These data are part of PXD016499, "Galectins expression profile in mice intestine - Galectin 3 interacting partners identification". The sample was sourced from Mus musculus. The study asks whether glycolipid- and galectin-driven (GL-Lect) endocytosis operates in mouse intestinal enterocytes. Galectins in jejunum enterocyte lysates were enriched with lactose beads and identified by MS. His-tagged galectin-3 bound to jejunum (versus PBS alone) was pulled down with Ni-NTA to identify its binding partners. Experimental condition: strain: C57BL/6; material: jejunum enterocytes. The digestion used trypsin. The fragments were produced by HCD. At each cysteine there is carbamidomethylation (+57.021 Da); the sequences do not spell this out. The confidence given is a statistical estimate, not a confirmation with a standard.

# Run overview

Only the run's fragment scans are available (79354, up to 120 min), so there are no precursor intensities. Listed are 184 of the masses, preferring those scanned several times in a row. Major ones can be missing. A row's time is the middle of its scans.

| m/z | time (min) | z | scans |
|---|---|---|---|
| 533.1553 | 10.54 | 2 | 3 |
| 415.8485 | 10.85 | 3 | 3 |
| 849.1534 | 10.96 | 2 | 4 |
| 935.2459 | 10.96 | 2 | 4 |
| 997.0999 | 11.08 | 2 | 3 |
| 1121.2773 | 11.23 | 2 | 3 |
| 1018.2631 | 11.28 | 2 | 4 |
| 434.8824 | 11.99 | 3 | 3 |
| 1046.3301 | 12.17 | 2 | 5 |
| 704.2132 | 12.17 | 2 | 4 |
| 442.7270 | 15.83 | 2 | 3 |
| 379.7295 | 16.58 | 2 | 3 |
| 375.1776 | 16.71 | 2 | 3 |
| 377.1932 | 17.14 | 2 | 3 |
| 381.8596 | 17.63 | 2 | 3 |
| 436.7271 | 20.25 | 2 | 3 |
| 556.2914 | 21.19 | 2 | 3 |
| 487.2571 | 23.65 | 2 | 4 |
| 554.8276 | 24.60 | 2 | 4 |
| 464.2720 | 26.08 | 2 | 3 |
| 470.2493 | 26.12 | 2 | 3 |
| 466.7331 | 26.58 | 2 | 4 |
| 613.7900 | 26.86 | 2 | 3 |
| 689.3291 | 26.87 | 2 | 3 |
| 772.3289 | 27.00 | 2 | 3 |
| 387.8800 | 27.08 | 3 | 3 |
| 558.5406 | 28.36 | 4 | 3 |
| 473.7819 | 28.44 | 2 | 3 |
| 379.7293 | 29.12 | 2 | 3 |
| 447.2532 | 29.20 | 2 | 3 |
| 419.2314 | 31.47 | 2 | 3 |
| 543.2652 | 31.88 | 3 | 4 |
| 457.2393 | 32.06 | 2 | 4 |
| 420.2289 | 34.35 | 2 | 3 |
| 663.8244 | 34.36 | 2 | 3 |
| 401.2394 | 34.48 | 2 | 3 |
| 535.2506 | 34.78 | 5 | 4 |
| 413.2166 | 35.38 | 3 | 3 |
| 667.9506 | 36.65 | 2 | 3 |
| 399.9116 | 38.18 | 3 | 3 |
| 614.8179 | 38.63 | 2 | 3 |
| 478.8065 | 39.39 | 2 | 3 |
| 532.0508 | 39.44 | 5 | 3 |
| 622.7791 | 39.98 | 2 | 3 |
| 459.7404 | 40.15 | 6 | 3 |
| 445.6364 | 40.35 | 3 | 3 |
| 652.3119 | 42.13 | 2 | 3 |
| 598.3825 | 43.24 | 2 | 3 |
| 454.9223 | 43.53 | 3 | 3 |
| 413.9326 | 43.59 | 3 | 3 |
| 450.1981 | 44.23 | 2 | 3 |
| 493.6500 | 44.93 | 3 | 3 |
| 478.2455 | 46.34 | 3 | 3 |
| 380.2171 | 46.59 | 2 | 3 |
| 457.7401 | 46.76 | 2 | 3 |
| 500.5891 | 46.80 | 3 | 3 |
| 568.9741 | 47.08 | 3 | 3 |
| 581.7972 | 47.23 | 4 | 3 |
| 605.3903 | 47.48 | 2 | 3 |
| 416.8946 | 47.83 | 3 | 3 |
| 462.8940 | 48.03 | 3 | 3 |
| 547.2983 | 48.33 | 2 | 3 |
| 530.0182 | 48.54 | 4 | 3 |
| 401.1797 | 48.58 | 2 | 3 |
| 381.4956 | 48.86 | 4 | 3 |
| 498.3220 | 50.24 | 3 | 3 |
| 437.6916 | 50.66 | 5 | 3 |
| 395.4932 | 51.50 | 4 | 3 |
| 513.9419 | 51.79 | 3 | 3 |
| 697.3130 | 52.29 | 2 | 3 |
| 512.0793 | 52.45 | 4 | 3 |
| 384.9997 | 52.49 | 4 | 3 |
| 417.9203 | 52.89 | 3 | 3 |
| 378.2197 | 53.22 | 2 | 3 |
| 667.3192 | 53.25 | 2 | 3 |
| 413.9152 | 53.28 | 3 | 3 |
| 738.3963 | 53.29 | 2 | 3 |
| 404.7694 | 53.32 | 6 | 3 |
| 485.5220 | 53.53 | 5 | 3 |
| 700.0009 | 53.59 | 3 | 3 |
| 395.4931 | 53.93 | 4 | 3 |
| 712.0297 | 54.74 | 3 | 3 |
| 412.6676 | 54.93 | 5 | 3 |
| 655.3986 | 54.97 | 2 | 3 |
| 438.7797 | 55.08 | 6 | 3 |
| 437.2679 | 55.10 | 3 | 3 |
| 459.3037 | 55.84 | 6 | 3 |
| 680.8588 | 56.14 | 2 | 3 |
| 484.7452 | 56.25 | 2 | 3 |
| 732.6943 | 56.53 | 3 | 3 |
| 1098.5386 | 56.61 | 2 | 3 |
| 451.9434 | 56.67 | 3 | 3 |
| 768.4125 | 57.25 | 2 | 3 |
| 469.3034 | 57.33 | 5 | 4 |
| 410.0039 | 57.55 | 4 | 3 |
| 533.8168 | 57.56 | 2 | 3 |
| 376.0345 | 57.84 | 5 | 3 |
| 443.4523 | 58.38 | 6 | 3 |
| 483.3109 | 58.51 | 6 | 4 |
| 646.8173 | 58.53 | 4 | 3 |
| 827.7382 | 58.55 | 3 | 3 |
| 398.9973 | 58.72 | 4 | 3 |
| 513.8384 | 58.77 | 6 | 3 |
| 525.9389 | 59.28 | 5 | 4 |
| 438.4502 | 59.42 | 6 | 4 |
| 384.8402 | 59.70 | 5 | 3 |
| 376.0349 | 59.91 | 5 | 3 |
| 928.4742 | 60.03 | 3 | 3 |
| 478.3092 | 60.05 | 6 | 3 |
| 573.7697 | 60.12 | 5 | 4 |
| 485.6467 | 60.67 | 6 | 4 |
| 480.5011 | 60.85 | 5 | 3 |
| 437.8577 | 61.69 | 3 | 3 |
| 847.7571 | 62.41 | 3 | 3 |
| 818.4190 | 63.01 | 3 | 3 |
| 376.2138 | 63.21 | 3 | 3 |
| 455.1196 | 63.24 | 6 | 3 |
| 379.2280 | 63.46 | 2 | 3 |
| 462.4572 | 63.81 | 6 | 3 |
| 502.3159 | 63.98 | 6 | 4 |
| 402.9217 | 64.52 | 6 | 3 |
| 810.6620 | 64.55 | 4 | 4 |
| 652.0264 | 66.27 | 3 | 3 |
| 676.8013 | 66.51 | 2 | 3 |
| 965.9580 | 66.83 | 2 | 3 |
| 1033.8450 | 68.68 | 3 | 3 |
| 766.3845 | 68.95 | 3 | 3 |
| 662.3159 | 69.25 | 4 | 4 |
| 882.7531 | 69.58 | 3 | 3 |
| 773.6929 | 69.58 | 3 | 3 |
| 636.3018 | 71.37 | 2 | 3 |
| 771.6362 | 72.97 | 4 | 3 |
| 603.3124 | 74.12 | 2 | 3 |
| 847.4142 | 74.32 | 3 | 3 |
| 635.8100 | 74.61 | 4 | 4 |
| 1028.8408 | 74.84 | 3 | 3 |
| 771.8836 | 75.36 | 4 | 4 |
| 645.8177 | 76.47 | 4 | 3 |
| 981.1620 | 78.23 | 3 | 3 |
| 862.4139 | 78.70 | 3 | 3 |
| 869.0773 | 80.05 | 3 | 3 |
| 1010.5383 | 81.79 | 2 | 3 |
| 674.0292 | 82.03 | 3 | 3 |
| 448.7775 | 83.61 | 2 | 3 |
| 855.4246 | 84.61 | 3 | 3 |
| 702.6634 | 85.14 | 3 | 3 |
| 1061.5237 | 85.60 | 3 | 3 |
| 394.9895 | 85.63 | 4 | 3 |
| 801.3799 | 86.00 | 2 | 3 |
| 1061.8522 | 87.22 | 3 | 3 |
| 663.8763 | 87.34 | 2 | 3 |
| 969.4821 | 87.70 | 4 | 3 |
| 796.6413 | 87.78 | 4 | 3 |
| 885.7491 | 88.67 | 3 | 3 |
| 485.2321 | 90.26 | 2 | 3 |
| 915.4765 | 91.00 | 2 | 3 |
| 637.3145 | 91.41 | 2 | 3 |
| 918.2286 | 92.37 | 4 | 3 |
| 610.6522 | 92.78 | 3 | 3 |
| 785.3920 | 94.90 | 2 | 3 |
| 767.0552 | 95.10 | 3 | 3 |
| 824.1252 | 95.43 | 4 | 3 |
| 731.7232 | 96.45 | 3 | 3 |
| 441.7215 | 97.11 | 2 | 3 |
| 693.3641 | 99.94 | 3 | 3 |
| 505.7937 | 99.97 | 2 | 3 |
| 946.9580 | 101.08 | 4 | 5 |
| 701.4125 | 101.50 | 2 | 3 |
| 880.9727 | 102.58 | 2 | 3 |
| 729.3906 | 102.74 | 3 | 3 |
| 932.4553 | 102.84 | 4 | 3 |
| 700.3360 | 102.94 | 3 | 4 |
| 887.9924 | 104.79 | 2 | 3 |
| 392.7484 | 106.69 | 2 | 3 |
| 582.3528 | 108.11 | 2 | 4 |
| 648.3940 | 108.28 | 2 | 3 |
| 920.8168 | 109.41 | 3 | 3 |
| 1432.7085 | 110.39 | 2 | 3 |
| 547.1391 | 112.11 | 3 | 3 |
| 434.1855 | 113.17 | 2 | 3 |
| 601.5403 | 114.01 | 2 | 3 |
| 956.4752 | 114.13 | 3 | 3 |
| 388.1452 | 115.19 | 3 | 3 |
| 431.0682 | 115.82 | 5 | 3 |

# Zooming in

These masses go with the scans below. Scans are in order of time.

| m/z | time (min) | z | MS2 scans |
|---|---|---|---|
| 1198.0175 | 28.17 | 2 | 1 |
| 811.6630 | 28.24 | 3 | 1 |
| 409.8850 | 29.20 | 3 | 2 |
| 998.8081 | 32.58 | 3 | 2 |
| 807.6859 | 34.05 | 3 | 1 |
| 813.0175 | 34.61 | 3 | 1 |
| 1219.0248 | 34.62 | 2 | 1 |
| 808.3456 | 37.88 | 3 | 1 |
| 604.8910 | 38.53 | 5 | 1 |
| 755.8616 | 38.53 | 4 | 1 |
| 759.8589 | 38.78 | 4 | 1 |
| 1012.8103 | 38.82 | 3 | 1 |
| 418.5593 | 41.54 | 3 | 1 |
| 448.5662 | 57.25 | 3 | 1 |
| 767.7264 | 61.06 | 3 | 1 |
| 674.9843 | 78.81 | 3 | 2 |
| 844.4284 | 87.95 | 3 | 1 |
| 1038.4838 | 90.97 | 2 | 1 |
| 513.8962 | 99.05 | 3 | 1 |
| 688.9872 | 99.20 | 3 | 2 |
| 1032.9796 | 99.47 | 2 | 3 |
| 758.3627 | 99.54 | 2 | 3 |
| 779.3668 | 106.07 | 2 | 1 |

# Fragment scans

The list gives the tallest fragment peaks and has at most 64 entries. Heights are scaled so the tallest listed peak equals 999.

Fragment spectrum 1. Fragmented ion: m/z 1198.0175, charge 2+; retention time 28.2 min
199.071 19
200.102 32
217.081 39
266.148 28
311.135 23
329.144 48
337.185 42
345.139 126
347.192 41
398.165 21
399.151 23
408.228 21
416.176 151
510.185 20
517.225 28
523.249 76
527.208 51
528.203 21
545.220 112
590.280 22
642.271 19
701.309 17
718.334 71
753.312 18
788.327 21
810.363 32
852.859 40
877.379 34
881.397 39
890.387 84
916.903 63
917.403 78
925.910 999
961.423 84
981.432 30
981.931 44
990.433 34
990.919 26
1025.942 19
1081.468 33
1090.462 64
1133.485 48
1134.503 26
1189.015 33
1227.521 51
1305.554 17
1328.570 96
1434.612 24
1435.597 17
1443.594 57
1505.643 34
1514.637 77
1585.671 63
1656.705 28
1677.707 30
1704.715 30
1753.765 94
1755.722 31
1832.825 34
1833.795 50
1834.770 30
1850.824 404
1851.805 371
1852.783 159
Possible peptides: {"SEQAEPPAAADTHEAGDQNEAEK": "99%"}
Peak identities:
199.071: b2-H2O
200.102: int(QA)
217.081: b2
266.148: int(PPA)
311.135: int(EQA-H2O)
329.144: int(EQA)
337.185: int(PPAA)
345.139: b3
347.192: y3
398.165: b4-H2O
399.151: b4-NH3
416.176: b4
517.225: a5
523.249: int(PPAAAD)
527.208: b5-H2O
545.220: b5
590.280: y5
642.271: b6
701.309: y6-NH3
718.334: y6
810.363: b8
877.379: y17²⁺
881.397: b9
890.387: y8
916.903: y18-H2O²⁺
917.403: y18-NH3²⁺
925.910: y18²⁺
961.423: y9
981.432: y19-H2O²⁺
981.931: y19-H2O²⁺ M+1
990.433: y19²⁺
1025.942: y20²⁺
1081.468: y21-NH3²⁺
1090.462: y10
1189.015: p-H2O²⁺
1227.521: y11
1328.570: y12
1434.612: b14
1443.594: y13
1505.643: b15
1514.637: y14
1585.671: y15
1656.705: y16
1677.707: b17
1753.765: y17
1833.795: y18-NH3
1850.824: y18

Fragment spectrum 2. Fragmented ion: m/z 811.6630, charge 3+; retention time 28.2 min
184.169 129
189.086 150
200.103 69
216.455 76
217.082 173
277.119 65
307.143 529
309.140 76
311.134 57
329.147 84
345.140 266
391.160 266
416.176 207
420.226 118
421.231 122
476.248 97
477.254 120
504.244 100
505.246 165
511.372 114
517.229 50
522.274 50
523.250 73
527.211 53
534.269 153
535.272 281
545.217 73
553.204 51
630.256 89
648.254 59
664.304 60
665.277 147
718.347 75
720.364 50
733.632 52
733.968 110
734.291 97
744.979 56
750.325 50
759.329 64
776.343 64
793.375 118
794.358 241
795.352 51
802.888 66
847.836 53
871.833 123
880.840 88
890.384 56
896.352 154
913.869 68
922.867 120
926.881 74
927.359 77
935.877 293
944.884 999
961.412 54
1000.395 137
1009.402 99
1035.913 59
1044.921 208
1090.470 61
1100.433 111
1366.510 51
Possible peptides: {"SEQAEPPAAADTHEAGDQNEAEK with a calcium ion in place of two protons (+37.947 Da); the site is not settled": "40%"}
Peak identities:
189.086: a2
200.103: int(QA)
217.082: b2
311.134: int(EQA-H2O)
329.147: int(EQA)
345.140: b3
416.176: b4
523.250: int(PPAAAD)
527.211: b5-H2O
545.217: b5
718.347: y6
847.836: y16²⁺
890.384: y8
896.352: y17²⁺
935.877: y18-H2O²⁺
944.884: y18²⁺
961.412: y9
1000.395: y19-H2O²⁺
1009.402: y19²⁺
1035.913: y20-H2O²⁺
1044.921: y20²⁺
1100.433: y21-NH3²⁺
1366.510: y12

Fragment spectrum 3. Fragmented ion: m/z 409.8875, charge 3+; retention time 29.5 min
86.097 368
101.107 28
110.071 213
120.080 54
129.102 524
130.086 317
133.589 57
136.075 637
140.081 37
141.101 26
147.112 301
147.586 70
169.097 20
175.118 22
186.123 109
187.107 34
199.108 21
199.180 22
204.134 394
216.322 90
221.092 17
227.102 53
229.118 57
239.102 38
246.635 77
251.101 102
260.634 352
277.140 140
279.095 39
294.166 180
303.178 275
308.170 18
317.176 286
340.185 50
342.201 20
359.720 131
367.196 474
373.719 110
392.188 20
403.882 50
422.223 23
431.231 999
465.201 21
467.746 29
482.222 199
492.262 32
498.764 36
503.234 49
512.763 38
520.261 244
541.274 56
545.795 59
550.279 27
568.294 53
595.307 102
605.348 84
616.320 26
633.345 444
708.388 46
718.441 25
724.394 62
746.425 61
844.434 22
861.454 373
Possible peptides: {"HRPELIDYGK": "99%"}
Peak identities:
86.097: L/I immonium
101.107: K immonium
110.071: H immonium
129.102: y1-H2O
130.086: y1-NH3
136.075: Y immonium
147.112: y1
147.586: b2²⁺
186.123: y2-H2O
187.107: y2-NH3
199.108: int(PE-CO)
204.134: y2
221.092: int(YG)
227.102: int(PE)
229.118: int(ID)
251.101: int(DY-CO)
260.634: b4²⁺
277.140: b2-NH3
279.095: int(DY)
294.166: b2
308.170: b5-H2O²⁺
317.176: b5²⁺
340.185: int(PEL)
342.201: int(LID)
367.196: y3
373.719: b6²⁺
403.882: p-H2O³⁺
422.223: b7-H2O²⁺
431.231: b7²⁺
465.201: y4-NH3
467.746: y8²⁺
482.222: y4
492.262: a4
503.234: b4-NH3
512.763: b8²⁺
520.261: b4
541.274: b9²⁺
545.795: y9²⁺
568.294: int(PELID)
595.307: y5
605.348: a5
616.320: b5-NH3
633.345: b5
708.388: y6
746.425: b6
844.434: b7-NH3
861.454: b7

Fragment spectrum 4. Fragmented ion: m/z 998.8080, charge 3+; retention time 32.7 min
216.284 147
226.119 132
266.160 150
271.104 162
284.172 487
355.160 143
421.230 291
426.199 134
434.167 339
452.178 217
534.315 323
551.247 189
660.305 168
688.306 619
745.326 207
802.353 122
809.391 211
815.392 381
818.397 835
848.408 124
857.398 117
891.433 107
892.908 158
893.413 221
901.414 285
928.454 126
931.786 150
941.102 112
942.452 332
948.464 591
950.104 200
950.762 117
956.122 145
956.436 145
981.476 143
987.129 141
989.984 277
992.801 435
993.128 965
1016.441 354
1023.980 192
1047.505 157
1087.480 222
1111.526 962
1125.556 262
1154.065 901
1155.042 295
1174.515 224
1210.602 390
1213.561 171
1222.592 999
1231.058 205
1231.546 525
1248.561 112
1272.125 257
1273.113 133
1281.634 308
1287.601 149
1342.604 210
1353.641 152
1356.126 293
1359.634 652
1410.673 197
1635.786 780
Possible peptides: {"NSSYVHGGVDASGKPQEAVYGQNDIHHK": "99%"}
Peak identities:
226.119: int(PQ)
266.160: y2-H2O
271.104: b3-H2O
284.172: y2
355.160: int(PQE)
421.230: y3
426.199: int(PQEA)
434.167: b4-H2O
452.178: b4
534.315: y4
551.247: b5
660.305: a6
688.306: b6
745.326: b7
802.353: b8
809.391: y14-H2O²⁺
818.397: y14²⁺
857.398: b17²⁺
891.433: y7
892.908: b18²⁺
893.413: b18²⁺ M+1
901.414: b9
931.786: y26³⁺
942.452: b19²⁺
948.464: y8
981.476: y18-NH3²⁺
989.984: y18²⁺
992.801: p-H2O³⁺
993.128: p-NH3³⁺
1016.441: b10
1023.980: b20²⁺
1047.505: y19²⁺
1087.480: b11
1111.526: y9
1125.556: y21²⁺
1154.065: y22²⁺
1174.515: b12
1210.602: y10
1222.592: y23²⁺
1231.058: b24²⁺
1231.546: b13
1272.125: y24²⁺
1281.634: y11
1287.601: b25²⁺
1342.604: b14-NH3
1353.641: y25²⁺
1356.126: b26²⁺
1359.634: b14
1410.673: y12
1635.786: y14

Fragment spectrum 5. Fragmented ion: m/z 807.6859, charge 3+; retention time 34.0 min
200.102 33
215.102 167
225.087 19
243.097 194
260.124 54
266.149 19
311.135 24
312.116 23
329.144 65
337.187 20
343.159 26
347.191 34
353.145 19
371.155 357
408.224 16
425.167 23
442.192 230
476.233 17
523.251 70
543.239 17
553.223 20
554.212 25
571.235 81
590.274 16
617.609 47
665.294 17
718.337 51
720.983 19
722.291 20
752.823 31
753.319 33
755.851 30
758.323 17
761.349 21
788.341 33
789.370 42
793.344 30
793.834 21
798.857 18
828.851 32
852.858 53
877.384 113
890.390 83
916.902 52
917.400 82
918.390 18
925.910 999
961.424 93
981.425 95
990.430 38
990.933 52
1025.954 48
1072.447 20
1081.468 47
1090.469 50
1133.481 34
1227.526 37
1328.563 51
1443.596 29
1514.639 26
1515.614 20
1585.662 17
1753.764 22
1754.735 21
Against scan 1, this peptide measures about 26.02 Da heavier. The peaks in common include that scan's y13, y14, y15, y17, y17²⁺, y18²⁺, y19²⁺ and y20²⁺. Shifted by that mass: that scan's b2 to 243.097, b3 to 371.155, b4 to 442.192, b5 to 571.235.
Possible peptides: {"[Delta:H(2)C(2)]-SEQAEPPAAADTHEAGDQNEAEK": "85%"}
Peak identities:
200.102: int(QA)
215.102: a2
225.087: b2-H2O
243.097: b2
266.149: int(PPA)
311.135: int(EQA-H2O)
329.144: int(EQA)
337.187: int(PPAA)
343.159: a3
347.191: y3
353.145: b3-H2O
371.155: b3
408.224: int(PPAAA)
425.167: b4-NH3
442.192: b4
476.233: y4
523.251: int(PPAAAD)
543.239: a5
553.223: b5-H2O
554.212: b5-NH3
571.235: b5
590.274: y5
718.337: y6
722.291: y13²⁺
793.344: y15²⁺
828.851: y16²⁺
877.384: y17²⁺
890.390: y8
916.902: y18-H2O²⁺
917.400: y18-NH3²⁺
925.910: y18²⁺
961.424: y9
981.425: y19-H2O²⁺
990.430: y19²⁺
990.933: y19²⁺ M+1
1025.954: y20²⁺
1072.447: y10-H2O
1081.468: y21-NH3²⁺
1090.469: y10
1227.526: y11
1328.563: y12
1443.596: y13
1514.639: y14
1585.662: y15
1753.764: y17

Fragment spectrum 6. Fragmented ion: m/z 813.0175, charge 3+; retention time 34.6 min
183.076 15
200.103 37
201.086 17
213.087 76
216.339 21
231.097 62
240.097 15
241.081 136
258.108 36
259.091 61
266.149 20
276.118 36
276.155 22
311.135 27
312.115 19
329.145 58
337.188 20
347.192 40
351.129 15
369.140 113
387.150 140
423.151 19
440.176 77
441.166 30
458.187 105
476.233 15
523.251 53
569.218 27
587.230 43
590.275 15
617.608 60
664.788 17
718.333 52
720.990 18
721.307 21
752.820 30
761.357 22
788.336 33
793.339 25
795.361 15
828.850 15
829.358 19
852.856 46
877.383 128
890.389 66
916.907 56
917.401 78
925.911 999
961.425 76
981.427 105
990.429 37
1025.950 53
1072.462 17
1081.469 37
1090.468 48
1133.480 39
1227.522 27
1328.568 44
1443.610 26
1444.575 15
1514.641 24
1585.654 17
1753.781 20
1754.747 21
Compared with scan 1, the neutral mass is about 42.01 Da heavier. Recurring here: scan 1's y13, y14, y15, y17, y17²⁺, y18²⁺, y19²⁺ and y20²⁺. Moved by the same mass: that scan's b2 to 259.091, b3 to 387.150, b4 to 458.187, b5 to 587.230.
Possible peptides: {"[Acetyl]-SEQAEPPAAADTHEAGDQNEAEK": "85%"}
Peak identities:
183.076: int(AE-H2O)
200.103: int(QA)
201.086: int(AE)
231.097: a2
240.097: int(EQ-H2O)
241.081: b2-H2O
258.108: int(EQ)
259.091: b2
266.149: int(PPA)
276.155: y2
311.135: int(EQA-H2O)
329.145: int(EQA)
337.188: int(PPAA)
347.192: y3
369.140: b3-H2O
387.150: b3
440.176: b4-H2O
441.166: b4-NH3
458.187: b4
476.233: y4
523.251: int(PPAAAD)
569.218: b5-H2O
587.230: b5
590.275: y5
664.788: y12²⁺
718.333: y6
793.339: y15²⁺
828.850: y16²⁺
829.358: y16²⁺ M+1
877.383: y17²⁺
890.389: y8
916.907: y18-H2O²⁺
917.401: y18-NH3²⁺
925.911: y18²⁺
961.425: y9
990.429: y19²⁺
1025.950: y20²⁺
1072.462: y10-H2O
1090.468: y10
1227.522: y11
1328.568: y12
1443.610: y13
1514.641: y14
1585.654: y15
1753.781: y17

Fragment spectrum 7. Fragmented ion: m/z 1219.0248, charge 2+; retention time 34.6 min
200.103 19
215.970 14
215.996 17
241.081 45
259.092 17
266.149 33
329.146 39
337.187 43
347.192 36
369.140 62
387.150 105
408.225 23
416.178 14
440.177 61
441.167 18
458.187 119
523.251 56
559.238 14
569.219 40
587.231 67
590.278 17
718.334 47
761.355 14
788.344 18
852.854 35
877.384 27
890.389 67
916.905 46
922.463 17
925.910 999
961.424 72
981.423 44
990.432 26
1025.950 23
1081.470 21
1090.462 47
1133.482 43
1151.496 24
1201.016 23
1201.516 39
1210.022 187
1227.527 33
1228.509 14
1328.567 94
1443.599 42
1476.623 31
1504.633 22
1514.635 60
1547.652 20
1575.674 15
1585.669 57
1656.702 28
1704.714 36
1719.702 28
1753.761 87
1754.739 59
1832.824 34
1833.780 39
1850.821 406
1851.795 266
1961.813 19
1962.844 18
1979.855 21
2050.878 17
Same neutral mass as scan 6, at another charge and at about the same time. Recurring here: scan 6's y13, y14, y15, y17, y17²⁺, y18²⁺, y19²⁺ and y20²⁺.
Possible peptides: {"[Acetyl]-SEQAEPPAAADTHEAGDQNEAEK": "65%"}
Peak identities:
200.103: int(QA)
241.081: b2-H2O
259.092: b2
266.149: int(PPA)
329.146: int(EQA)
337.187: int(PPAA)
347.192: y3
369.140: b3-H2O
387.150: b3
408.225: int(PPAAA)
440.177: b4-H2O
441.167: b4-NH3
458.187: b4
523.251: int(PPAAAD)
559.238: a5
569.219: b5-H2O
587.231: b5
590.278: y5
718.334: y6
877.384: y17²⁺
890.389: y8
916.905: y18-H2O²⁺
925.910: y18²⁺
961.424: y9
990.432: y19²⁺
1025.950: y20²⁺
1090.462: y10
1210.022: p-H2O²⁺
1227.527: y11
1328.567: y12
1443.599: y13
1476.623: b14
1514.635: y14
1547.652: b15
1585.669: y15
1656.702: y16
1719.702: b17
1753.761: y17
1832.824: y18-H2O
1833.780: y18-NH3
1850.821: y18
1961.813: b19
1962.844: y19-NH3
1979.855: y19
2050.878: y20

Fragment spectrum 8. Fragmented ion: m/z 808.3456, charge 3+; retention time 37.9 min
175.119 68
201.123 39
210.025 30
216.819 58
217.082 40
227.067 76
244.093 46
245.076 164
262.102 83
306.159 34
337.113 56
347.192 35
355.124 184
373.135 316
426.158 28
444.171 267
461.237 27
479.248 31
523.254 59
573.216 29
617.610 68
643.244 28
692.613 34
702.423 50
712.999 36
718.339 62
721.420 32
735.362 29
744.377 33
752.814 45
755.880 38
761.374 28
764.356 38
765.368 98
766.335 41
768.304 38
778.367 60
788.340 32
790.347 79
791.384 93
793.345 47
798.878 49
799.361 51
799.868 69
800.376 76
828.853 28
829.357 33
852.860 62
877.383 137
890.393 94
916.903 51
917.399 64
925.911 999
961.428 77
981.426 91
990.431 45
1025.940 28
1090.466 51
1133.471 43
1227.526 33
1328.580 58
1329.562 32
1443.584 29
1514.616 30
Compared with scan 1, this peptide measures about 27.99 Da heavier. Shared peaks include that scan's y11, y12, y13, y14, y17²⁺, y18²⁺, y19²⁺ and y20²⁺. Moved by the same mass: scan 1's b2 to 245.076, b3 to 373.135, b4 to 444.171, b5 to 573.216.
Possible peptides: {"[Formyl]-SEQAEPPAAADTHEAGDQNEAEK": "55%", "S[Formyl]EQAEPPAAADTHEAGDQNEAEK": "35%"}
Peak identities, taking the likeliest candidate:
217.082: a2
227.067: b2-H2O
244.093: int(DQ)
245.076: b2
347.192: y3
355.124: b3-H2O
373.135: b3
426.158: b4-H2O
444.171: b4
523.254: int(PPAAAD)
573.216: b5
718.339: y6
793.345: y15²⁺
828.853: y16²⁺
829.357: y16²⁺ M+1
877.383: y17²⁺
890.393: y8
916.903: y18-H2O²⁺
917.399: y18-NH3²⁺
925.911: y18²⁺
961.428: y9
981.426: y19-H2O²⁺
990.431: y19²⁺
1025.940: y20²⁺
1090.466: y10
1227.526: y11
1328.580: y12
1443.584: y13
1514.616: y14

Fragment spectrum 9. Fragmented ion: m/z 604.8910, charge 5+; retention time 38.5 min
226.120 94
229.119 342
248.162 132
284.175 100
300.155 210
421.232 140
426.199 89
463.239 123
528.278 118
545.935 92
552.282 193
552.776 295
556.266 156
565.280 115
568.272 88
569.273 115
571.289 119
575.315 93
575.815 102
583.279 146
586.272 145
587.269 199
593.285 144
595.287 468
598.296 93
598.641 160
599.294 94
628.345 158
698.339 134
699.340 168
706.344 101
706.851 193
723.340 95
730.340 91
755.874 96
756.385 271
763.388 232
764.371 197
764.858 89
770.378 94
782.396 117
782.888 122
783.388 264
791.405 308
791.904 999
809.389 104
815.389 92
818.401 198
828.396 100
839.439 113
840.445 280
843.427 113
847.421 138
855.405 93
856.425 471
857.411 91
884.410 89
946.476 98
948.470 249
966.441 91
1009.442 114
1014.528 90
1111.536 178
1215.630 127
Possible peptides: no confident match

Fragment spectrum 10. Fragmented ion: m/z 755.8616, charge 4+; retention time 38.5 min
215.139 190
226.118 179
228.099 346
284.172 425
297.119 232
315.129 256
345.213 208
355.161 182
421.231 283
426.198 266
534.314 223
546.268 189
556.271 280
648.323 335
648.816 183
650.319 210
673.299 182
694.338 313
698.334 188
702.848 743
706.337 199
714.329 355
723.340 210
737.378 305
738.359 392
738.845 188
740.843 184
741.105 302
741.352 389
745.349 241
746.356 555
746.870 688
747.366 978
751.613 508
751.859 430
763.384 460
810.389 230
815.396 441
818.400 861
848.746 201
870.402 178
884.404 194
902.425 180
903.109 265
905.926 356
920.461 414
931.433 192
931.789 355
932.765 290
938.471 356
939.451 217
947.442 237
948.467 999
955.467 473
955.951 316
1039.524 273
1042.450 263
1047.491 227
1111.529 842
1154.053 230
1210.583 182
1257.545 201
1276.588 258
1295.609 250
Relative to scan 4, the neutral mass is about 26.02 Da heavier. Shared peaks include that scan's y4, y8, y9, y10, y14²⁺, y19²⁺, y22²⁺ and y26³⁺. Shifted by that mass, divided by the ion's charge: that scan's b6 to 714.329, b10 to 1042.450, b13 to 1257.545, b17²⁺ to 870.402, b18²⁺ to 905.926.
Possible peptides: {"[Delta:H(2)C(2)]-NSSYVHGGVDASGKPQEAVYGQNDIHHK": "80%"}
Peak identities:
226.118: int(PQ)
228.099: b2
284.172: y2
297.119: b3-H2O
315.129: b3
355.161: int(PQE)
421.231: y3
426.198: int(PQEA)
534.314: y4
556.271: y9²⁺
714.329: b6
746.356: y6-NH3
751.613: p-NH3⁴⁺
751.859: p-NH3⁴⁺ M+1
763.384: y6
815.396: y23³⁺
818.400: y14²⁺
870.402: b17²⁺
902.425: y16-NH3²⁺
905.926: b18²⁺
931.433: y8-NH3
931.789: y26³⁺
948.467: y8
955.467: b19²⁺
1042.450: b10
1047.491: y19²⁺
1111.529: y9
1154.053: y22²⁺
1210.583: y10
1257.545: b13

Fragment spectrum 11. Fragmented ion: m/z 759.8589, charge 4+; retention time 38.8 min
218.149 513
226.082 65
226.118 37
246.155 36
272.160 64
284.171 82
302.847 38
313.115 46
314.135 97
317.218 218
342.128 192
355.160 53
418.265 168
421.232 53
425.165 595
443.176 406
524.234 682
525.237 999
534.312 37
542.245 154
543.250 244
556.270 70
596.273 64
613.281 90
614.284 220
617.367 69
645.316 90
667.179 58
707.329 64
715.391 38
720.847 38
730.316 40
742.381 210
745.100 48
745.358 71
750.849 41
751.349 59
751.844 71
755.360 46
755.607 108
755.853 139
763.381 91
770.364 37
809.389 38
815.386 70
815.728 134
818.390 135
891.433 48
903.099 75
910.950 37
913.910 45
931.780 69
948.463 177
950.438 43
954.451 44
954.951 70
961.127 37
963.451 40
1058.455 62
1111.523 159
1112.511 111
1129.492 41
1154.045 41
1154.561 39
Against scan 4, the neutral mass is about 42.00 Da heavier. The peaks in common include scan 4's y3, y4, y7, y8, y9, y14²⁺, y22²⁺ and y26³⁺. Shifted by that mass, divided by the ion's charge: scan 4's b6 to 730.316, b10 to 1058.455, b11 to 1129.492, b18²⁺ to 913.910, b19²⁺ to 963.451.
Possible peptides: {"[Acetyl]-NSSYVHGGVDASGKPQEAVYGQNDIHHK": "70%"}
Peak identities:
226.082: b2-H2O
284.171: y2
313.115: b3-H2O
355.160: int(PQE)
421.232: y3
534.312: y4
556.270: y9²⁺
720.847: y27⁴⁺
730.316: b6
755.360: p-H2O⁴⁺
755.607: p-NH3⁴⁺
755.853: p-NH3⁴⁺ M+1
763.381: y6
809.389: y14-H2O²⁺
815.386: y23³⁺
818.390: y14²⁺
891.433: y7
910.950: y16²⁺
913.910: b18²⁺
931.780: y26³⁺
948.463: y8
954.451: b19-H2O²⁺
954.951: b19-NH3²⁺
963.451: b19²⁺
1058.455: b10
1111.523: y9
1129.492: b11
1154.045: y22²⁺

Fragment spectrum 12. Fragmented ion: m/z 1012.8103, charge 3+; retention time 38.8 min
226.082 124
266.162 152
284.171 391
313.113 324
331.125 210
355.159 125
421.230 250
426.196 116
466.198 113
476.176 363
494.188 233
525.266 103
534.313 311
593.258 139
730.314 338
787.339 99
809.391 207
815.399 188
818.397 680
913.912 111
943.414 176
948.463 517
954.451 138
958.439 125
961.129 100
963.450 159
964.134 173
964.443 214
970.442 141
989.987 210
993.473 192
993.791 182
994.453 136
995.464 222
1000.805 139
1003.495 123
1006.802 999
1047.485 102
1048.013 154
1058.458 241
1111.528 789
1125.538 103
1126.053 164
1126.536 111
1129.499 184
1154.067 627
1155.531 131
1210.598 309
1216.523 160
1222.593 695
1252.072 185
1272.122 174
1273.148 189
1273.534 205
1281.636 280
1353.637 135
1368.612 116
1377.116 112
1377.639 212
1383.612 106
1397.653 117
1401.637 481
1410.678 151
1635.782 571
Against scan 4, the neutral mass is about 42.01 Da heavier. Recurring here: scan 4's y14, y14²⁺, y18²⁺, y21²⁺, y22²⁺, y23²⁺, y24²⁺ and y25²⁺. Shifted by that mass: that scan's b4 to 494.188, b5 to 593.258, b6 to 730.314, b7 to 787.339, b9 to 943.414.
Possible peptides: {"[Acetyl]-NSSYVHGGVDASGKPQEAVYGQNDIHHK": "85%"}
Peak identities:
226.082: b2-H2O
266.162: y2-H2O
284.171: y2
313.113: b3-H2O
331.125: b3
355.159: int(PQE)
421.230: y3
426.196: int(PQEA)
476.176: b4-H2O
494.188: b4
525.266: int(PQEAV)
534.313: y4
593.258: b5
730.314: b6
787.339: b7
809.391: y14-H2O²⁺
818.397: y14²⁺
913.912: b18²⁺
943.414: b9
948.463: y8
954.451: b19-H2O²⁺
963.450: b19²⁺
989.987: y18²⁺
1006.802: p-H2O³⁺
1058.458: b10
1111.528: y9
1125.538: y21²⁺
1129.499: b11
1154.067: y22²⁺
1210.598: y10
1216.523: b12
1222.593: y23²⁺
1252.072: b24²⁺
1272.122: y24²⁺
1273.534: b13
1281.636: y11
1353.637: y25²⁺
1368.612: b26-NH3²⁺
1377.116: b26²⁺
1383.612: b14-H2O
1401.637: b14
1410.678: y12
1635.782: y14

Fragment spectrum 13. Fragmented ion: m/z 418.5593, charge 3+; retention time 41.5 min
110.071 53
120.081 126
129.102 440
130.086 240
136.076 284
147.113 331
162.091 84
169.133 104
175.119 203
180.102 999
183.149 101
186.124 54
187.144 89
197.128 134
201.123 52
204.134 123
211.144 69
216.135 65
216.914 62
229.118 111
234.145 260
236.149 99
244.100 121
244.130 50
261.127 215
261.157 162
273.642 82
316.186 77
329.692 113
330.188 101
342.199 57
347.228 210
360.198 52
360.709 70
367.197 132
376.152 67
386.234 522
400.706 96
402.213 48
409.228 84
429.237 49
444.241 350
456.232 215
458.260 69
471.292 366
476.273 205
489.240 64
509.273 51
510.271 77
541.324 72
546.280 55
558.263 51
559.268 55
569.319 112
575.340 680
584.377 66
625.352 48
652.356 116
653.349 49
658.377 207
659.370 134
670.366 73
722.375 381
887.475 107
Possible peptides: {"[Delta:H(2)C(2)]-HRPELIDYGK": "40%"}
Peak identities:
110.071: H immonium
129.102: y1-H2O
130.086: y1-NH3
136.076: Y immonium
147.113: y1
186.124: y2-H2O
204.134: y2
273.642: b4²⁺
330.188: b5²⁺
367.197: y3
444.241: b7²⁺
546.280: b4
659.370: b5
887.475: b7

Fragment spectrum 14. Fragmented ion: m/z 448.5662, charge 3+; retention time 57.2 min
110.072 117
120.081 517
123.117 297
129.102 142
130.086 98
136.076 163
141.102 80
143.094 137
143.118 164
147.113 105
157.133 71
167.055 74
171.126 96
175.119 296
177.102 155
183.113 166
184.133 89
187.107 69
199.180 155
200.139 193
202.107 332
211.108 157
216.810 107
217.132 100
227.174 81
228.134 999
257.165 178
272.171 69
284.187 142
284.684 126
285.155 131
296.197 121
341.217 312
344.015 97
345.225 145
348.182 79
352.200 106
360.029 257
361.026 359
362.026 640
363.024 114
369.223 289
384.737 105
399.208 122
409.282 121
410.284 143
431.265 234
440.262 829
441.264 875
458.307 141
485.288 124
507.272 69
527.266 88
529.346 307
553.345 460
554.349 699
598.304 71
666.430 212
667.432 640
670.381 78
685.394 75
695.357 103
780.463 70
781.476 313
Possible peptides: {"FPFGISPAQSHR": "90%"}
Peak identities:
110.072: H immonium
120.081: F immonium
175.119: y1
217.132: a2
348.182: y6²⁺
399.208: y3
527.266: y4
598.304: y5
695.357: y6
Probable second peptide in the scan: INLIAPPR (2+), giving b2 228.134, y2 272.171, b3 341.217, y3 369.223, y4 440.262, y5 553.345, y6 666.430

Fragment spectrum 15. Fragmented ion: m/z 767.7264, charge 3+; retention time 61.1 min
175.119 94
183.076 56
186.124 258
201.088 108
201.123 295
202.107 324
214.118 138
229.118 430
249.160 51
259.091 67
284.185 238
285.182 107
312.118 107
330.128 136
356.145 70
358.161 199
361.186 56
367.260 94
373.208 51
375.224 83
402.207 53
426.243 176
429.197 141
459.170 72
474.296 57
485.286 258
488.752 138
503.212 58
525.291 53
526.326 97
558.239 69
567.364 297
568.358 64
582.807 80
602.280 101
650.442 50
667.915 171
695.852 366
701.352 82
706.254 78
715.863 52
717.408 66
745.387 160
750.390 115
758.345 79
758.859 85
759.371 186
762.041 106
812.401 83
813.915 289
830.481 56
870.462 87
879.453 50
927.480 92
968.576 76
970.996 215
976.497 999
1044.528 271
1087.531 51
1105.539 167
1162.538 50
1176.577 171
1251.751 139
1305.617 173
Possible peptides: {"NVFSNLHVPEDRPGWHGAIR": "99%"}
Peak identities:
175.119: y1
186.124: a2
214.118: b2
361.186: b3
525.291: y9²⁺
582.807: y10²⁺
695.852: y12²⁺
745.387: y13²⁺
812.401: b7
813.915: y14²⁺
870.462: y15²⁺
927.480: y16²⁺
970.996: y17²⁺
1044.528: y18²⁺
Probable second peptide in the scan: VEEAEPEEFVVEK (2+), giving b2 229.118, b3 358.161, y3 375.224, b4 429.197, b5 558.239, y8 976.497, y9 1105.539, y10 1176.577, y11 1305.617

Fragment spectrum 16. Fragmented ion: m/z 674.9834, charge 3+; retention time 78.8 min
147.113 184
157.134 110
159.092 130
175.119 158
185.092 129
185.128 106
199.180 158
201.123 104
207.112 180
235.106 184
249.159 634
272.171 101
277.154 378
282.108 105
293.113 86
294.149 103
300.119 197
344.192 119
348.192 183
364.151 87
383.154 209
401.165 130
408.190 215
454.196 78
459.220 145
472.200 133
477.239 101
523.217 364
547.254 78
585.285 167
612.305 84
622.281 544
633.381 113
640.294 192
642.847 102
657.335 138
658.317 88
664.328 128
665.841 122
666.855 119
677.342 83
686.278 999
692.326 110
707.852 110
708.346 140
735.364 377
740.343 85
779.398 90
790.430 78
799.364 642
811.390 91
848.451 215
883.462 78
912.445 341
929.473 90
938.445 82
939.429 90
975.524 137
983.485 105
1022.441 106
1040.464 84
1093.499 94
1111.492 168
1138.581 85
Possible peptides: {"LYAYEPSDTALLYDNM[Oxidation]K": "99%"}
Peak identities:
147.113: y1
157.134: int(AL-CO)
185.092: int(PS)
185.128: int(AL)
207.112: int(YA-CO)
235.106: int(YA)
249.159: a2
277.154: b2
282.108: int(PSD-H2O)
293.113: int(YE)
294.149: y2
300.119: int(PSD)
344.192: y3-CH4SO
348.192: b3
364.151: int(AYE)
401.165: int(PSDT)
408.190: y3
459.220: y4-CH4SO
472.200: int(PSDTA)
523.217: y4
585.285: int(PSDTAL)
612.305: a5
622.281: b5-H2O
640.294: b5
686.278: y5
692.326: y12²⁺
735.364: y6-CH4SO
799.364: y6
848.451: y7-CH4SO
912.445: y7
983.485: y8
1022.441: b9-H2O
1040.464: b9
1111.492: b10

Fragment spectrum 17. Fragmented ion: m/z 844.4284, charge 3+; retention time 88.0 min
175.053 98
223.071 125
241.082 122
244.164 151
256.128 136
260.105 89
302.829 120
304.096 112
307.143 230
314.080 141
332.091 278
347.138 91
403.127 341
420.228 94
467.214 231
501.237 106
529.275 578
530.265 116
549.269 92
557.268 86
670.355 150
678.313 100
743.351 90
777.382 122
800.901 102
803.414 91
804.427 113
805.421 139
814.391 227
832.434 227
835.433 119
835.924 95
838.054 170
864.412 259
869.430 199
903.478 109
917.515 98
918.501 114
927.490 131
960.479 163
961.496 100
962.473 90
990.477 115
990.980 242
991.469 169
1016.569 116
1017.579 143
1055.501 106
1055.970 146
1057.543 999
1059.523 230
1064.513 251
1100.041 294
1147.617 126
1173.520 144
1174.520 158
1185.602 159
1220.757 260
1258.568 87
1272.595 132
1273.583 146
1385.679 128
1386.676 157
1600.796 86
Possible peptides: {"VCSPIISGLYQGAGAPGAGGFGAQAPK": "90%"}
Peak identities:
244.164: y2
260.105: b2
347.138: b3
529.275: y12²⁺
557.268: b5
670.355: b6
832.434: y9
903.478: y10
927.490: b9
960.479: y11
1057.543: y12
1185.602: y14
1385.679: b14-H2O
1386.676: b14-NH3

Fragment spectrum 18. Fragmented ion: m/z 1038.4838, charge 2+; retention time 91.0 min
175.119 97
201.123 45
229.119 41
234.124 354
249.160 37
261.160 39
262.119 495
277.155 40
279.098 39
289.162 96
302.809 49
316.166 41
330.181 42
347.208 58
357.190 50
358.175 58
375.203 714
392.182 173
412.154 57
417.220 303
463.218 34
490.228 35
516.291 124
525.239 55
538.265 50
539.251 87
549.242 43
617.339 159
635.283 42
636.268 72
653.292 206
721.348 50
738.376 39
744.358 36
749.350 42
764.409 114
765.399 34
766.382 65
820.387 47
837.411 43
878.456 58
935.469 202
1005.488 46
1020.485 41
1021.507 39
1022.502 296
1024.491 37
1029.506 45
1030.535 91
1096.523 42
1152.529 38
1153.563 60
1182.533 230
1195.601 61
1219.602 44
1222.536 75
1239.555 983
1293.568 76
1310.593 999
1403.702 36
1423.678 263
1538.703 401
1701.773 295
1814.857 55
Possible peptides: {"NFLYDIAGCSGNFTVQNR": "99%"}
Peak identities:
175.119: y1
201.123: int(TV)
229.119: int(DI)
234.124: a2
249.160: int(LY-CO)
261.160: int(FL)
262.119: b2
277.155: int(LY)
279.098: int(YD)
289.162: y2
347.208: a3
357.190: b3-H2O
358.175: b3-NH3
375.203: b3
392.182: int(LYD)
417.220: y3
463.218: int(YDIA)
516.291: y4
538.265: b4
539.251: int(FLYD)
617.339: y5
635.283: b5-H2O
636.268: b5-NH3
653.292: b5
749.350: b6-NH3
764.409: y6
766.382: b6
820.387: b7-NH3
837.411: b7
878.456: y7
935.469: y8
1022.502: y9
1182.533: y10
1222.536: y11-NH3
1239.555: y11
1293.568: y12-NH3
1310.593: y12
1423.678: y13
1538.703: y14
1701.773: y15
1814.857: y16

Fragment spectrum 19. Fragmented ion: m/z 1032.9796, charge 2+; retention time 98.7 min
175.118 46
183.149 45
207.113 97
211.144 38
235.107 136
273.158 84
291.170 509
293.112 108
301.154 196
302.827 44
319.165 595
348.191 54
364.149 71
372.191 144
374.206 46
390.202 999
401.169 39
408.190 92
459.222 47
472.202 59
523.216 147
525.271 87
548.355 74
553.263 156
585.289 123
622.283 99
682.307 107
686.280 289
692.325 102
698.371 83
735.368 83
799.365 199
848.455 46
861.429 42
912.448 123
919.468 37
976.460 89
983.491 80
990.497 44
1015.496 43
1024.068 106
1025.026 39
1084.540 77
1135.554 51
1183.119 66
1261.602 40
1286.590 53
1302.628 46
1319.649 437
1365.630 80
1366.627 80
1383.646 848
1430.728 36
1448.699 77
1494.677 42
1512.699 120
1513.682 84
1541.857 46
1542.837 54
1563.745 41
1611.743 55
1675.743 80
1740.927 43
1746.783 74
Against scan 16, this peptide measures about 42.02 Da heavier. The peaks in common include scan 16's y3, y4, y5, y6, y7, y8 and y12²⁺. Moved by the same mass: scan 16's b2 to 319.165, b3 to 390.202, b5 to 682.307.
Possible peptides: {"[Acetyl]-LYAYEPSDTALLYDNM[Oxidation]K": "80%"}
Peak identities:
207.113: int(YA-CO)
235.107: int(YA)
291.170: a2
293.112: int(YE)
301.154: b2-H2O
319.165: b2
364.149: int(AYE)
372.191: b3-H2O
390.202: b3
401.169: int(PSDT)
408.190: y3
459.222: y4-CH4SO
472.202: int(PSDTA)
523.216: y4
525.271: a4
553.263: b4
585.289: int(PSDTAL)
622.283: y5-CH4SO
682.307: b5
686.280: y5
692.325: y12²⁺
735.368: y6-CH4SO
799.365: y6
848.455: y7-CH4SO
912.448: y7
983.491: y8
1084.540: y9
1135.554: y10-CH4SO
1286.590: y11
1319.649: y12-CH4SO
1365.630: y12-H2O
1366.627: y12-NH3
1383.646: y12
1494.677: y13-H2O
1611.743: y14-CH4SO
1675.743: y14
1746.783: y15

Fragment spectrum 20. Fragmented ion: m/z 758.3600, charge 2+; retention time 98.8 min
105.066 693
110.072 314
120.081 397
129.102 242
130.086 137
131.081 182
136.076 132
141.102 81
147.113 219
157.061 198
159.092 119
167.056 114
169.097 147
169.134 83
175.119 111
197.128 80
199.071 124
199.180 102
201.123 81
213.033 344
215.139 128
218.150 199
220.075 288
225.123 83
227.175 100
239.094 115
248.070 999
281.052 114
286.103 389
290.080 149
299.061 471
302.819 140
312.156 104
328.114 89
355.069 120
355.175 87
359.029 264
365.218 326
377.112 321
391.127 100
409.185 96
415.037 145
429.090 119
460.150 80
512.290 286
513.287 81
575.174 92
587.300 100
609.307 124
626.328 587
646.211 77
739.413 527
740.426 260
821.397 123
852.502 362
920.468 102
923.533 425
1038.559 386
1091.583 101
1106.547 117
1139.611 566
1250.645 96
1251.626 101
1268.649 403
Possible peptides: {"SCETDALINFFAK": "99%"}
Peak identities:
120.081: F immonium
129.102: y1-H2O
130.086: y1-NH3
147.113: y1
199.180: int(LI-CO)
201.123: y2-NH3
218.150: y2
220.075: a2
227.175: int(LI)
248.070: b2
290.080: int(CE)
365.218: y3
377.112: b3
391.127: int(CET)
409.185: int(NFF)
460.150: b4-H2O
512.290: y4
575.174: b5-H2O
609.307: y5-NH3
626.328: y5
646.211: b6-H2O
739.413: y6
852.502: y7
923.533: y8
1038.559: y9
1139.611: y10
1250.645: y11-H2O
1251.626: y11-NH3
1268.649: y11

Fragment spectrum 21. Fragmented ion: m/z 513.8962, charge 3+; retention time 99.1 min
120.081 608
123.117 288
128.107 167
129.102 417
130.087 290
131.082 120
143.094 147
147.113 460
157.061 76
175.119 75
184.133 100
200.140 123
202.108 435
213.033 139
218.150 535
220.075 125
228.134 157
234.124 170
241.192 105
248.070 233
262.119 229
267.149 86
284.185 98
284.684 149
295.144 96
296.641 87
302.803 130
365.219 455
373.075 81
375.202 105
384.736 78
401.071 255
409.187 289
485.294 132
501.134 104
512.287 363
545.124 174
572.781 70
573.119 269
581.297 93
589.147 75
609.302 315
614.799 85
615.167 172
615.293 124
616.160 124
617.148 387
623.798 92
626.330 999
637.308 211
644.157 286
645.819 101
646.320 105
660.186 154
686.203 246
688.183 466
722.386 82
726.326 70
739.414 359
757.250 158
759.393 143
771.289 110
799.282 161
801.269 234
Against scan 20, this peptide measures about 23.96 Da heavier. The peaks in common include scan 20's b2, y1, y2, y3, y4, y5 and y6. Moved by the same mass: scan 20's b3 to 401.071.
Possible peptides: {"SCETDALINFFAK and an aluminium ion in place of three protons (+23.958 Da), position not fixed by the fragments": "90%"}
Peak identities:
120.081: F immonium
129.102: y1-H2O
130.087: y1-NH3
147.113: y1
200.140: y2-H2O
218.150: y2
220.075: a2
228.134: int(IN)
234.124: int(NF-CO)
248.070: b2
262.119: int(NF)
267.149: int(FF-CO)
295.144: int(FF)
365.219: y3
373.075: a3
375.202: int(INF)
401.071: b3
409.187: int(NFF)
512.287: y4
589.147: a5
609.302: y5-NH3
617.148: b5
626.330: y5
660.186: a6
688.183: b6
722.386: y6-NH3
739.414: y6
801.269: b7

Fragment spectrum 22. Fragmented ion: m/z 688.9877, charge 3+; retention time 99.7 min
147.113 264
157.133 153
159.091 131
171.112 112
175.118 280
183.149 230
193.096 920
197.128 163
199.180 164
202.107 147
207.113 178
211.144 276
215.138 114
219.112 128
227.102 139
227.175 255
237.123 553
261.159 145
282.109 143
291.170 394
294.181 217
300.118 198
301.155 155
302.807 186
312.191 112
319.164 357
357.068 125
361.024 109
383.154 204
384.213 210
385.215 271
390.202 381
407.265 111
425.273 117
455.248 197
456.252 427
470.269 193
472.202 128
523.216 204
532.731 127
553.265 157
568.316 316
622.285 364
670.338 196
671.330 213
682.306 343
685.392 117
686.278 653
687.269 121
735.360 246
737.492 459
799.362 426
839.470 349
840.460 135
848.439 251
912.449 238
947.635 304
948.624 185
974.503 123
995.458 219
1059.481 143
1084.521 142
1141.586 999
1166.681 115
Compared with scan 16, the neutral mass is about 42.01 Da heavier. Recurring here: scan 16's y1, y4, y5, y6 and y7. Shifted by that mass: that scan's b2 to 319.164, b3 to 390.202, b5 to 682.306.
Possible peptides: {"[Acetyl]-LYAYEPSDTALLYDNM[Oxidation]K": "90%"}
Peak identities:
147.113: y1
282.109: int(PSD-H2O)
291.170: a2
300.118: int(PSD)
301.155: b2-H2O
319.164: b2
390.202: b3
472.202: int(PSDTA)
523.216: y4
553.265: b4
622.285: y5-CH4SO
682.306: b5
686.278: y5
735.360: y6-CH4SO
799.362: y6
912.449: y7
1084.521: y9

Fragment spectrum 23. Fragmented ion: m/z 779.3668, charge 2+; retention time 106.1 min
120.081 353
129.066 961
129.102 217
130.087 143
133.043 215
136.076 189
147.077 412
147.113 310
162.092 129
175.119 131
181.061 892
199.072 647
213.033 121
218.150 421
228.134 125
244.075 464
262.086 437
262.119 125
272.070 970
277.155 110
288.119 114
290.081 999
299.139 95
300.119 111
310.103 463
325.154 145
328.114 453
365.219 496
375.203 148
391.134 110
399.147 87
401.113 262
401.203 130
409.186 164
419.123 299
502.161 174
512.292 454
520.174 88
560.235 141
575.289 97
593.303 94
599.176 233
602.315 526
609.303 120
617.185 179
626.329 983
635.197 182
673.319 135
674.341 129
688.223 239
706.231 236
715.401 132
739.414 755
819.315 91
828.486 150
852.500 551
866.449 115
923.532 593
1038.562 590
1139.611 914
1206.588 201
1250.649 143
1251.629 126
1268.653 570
Compared with scan 20, this peptide measures about 42.01 Da heavier. The peaks in common include that scan's y4, y5, y6, y7, y8, y9, y10 and y11. Shifted by that mass: that scan's b2 to 290.081, b3 to 419.123.
Possible peptides: {"[Acetyl]-SCETDALINFFAK": "75%"}
Peak identities:
120.081: F immonium
129.102: y1-H2O
130.087: y1-NH3
133.043: C(cam) immonium
147.113: y1
218.150: y2
228.134: int(IN)
262.086: a2
262.119: int(NF)
272.070: b2-H2O
288.119: int(TDA)
290.081: b2
365.219: y3
375.203: int(INF)
401.113: b3-H2O
401.203: int(TDAL)
409.186: int(NFF)
419.123: b3
502.161: b4-H2O
512.292: y4
520.174: b4
609.303: y5-NH3
617.185: b5-H2O
626.329: y5
635.197: b5
688.223: b6-H2O
706.231: b6
739.414: y6
819.315: b7
852.500: y7
923.532: y8
1038.562: y9
1139.611: y10
1250.649: y11-H2O
1251.629: y11-NH3
1268.653: y11

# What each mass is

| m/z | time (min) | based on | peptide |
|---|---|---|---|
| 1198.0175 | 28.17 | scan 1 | SEQAEPPAAADTHEAGDQNEAEK |
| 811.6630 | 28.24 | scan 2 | SEQAEPPAAADTHEAGDQNEAEK with a calcium ion in place of two protons (+37.947 Da) (unlocalised) (only a guess) |
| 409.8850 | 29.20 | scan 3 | HRPELIDYGK |
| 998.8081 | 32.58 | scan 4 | NSSYVHGGVDASGKPQEAVYGQNDIHHK |
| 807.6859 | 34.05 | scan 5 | [Delta:H(2)C(2)]-SEQAEPPAAADTHEAGDQNEAEK |
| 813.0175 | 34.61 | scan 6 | [Acetyl]-SEQAEPPAAADTHEAGDQNEAEK |
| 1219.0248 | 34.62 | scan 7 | [Acetyl]-SEQAEPPAAADTHEAGDQNEAEK (uncertain) |
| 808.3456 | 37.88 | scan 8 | [Formyl]-SEQAEPPAAADTHEAGDQNEAEK (site uncertain) |
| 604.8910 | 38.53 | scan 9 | unlabelled |
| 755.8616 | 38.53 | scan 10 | [Delta:H(2)C(2)]-NSSYVHGGVDASGKPQEAVYGQNDIHHK (uncertain) |
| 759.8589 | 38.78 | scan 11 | [Acetyl]-NSSYVHGGVDASGKPQEAVYGQNDIHHK (uncertain) |
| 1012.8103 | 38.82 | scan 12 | [Acetyl]-NSSYVHGGVDASGKPQEAVYGQNDIHHK |
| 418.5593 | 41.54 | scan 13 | [Delta:H(2)C(2)]-HRPELIDYGK (only a guess) |
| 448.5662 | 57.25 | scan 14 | FPFGISPAQSHR |
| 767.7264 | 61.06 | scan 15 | NVFSNLHVPEDRPGWHGAIR |
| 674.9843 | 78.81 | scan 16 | LYAYEPSDTALLYDNM[Oxidation]K |
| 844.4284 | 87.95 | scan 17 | VCSPIISGLYQGAGAPGAGGFGAQAPK |
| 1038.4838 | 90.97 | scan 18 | NFLYDIAGCSGNFTVQNR |
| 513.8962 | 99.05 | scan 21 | SCETDALINFFAK, carrying an aluminium ion in place of three protons (+23.958 Da) at an undetermined site |
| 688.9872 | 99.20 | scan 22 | [Acetyl]-LYAYEPSDTALLYDNM[Oxidation]K |
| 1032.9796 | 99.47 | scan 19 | [Acetyl]-LYAYEPSDTALLYDNM[Oxidation]K (uncertain) |
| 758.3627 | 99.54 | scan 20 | SCETDALINFFAK |
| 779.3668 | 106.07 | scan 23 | [Acetyl]-SCETDALINFFAK (uncertain) |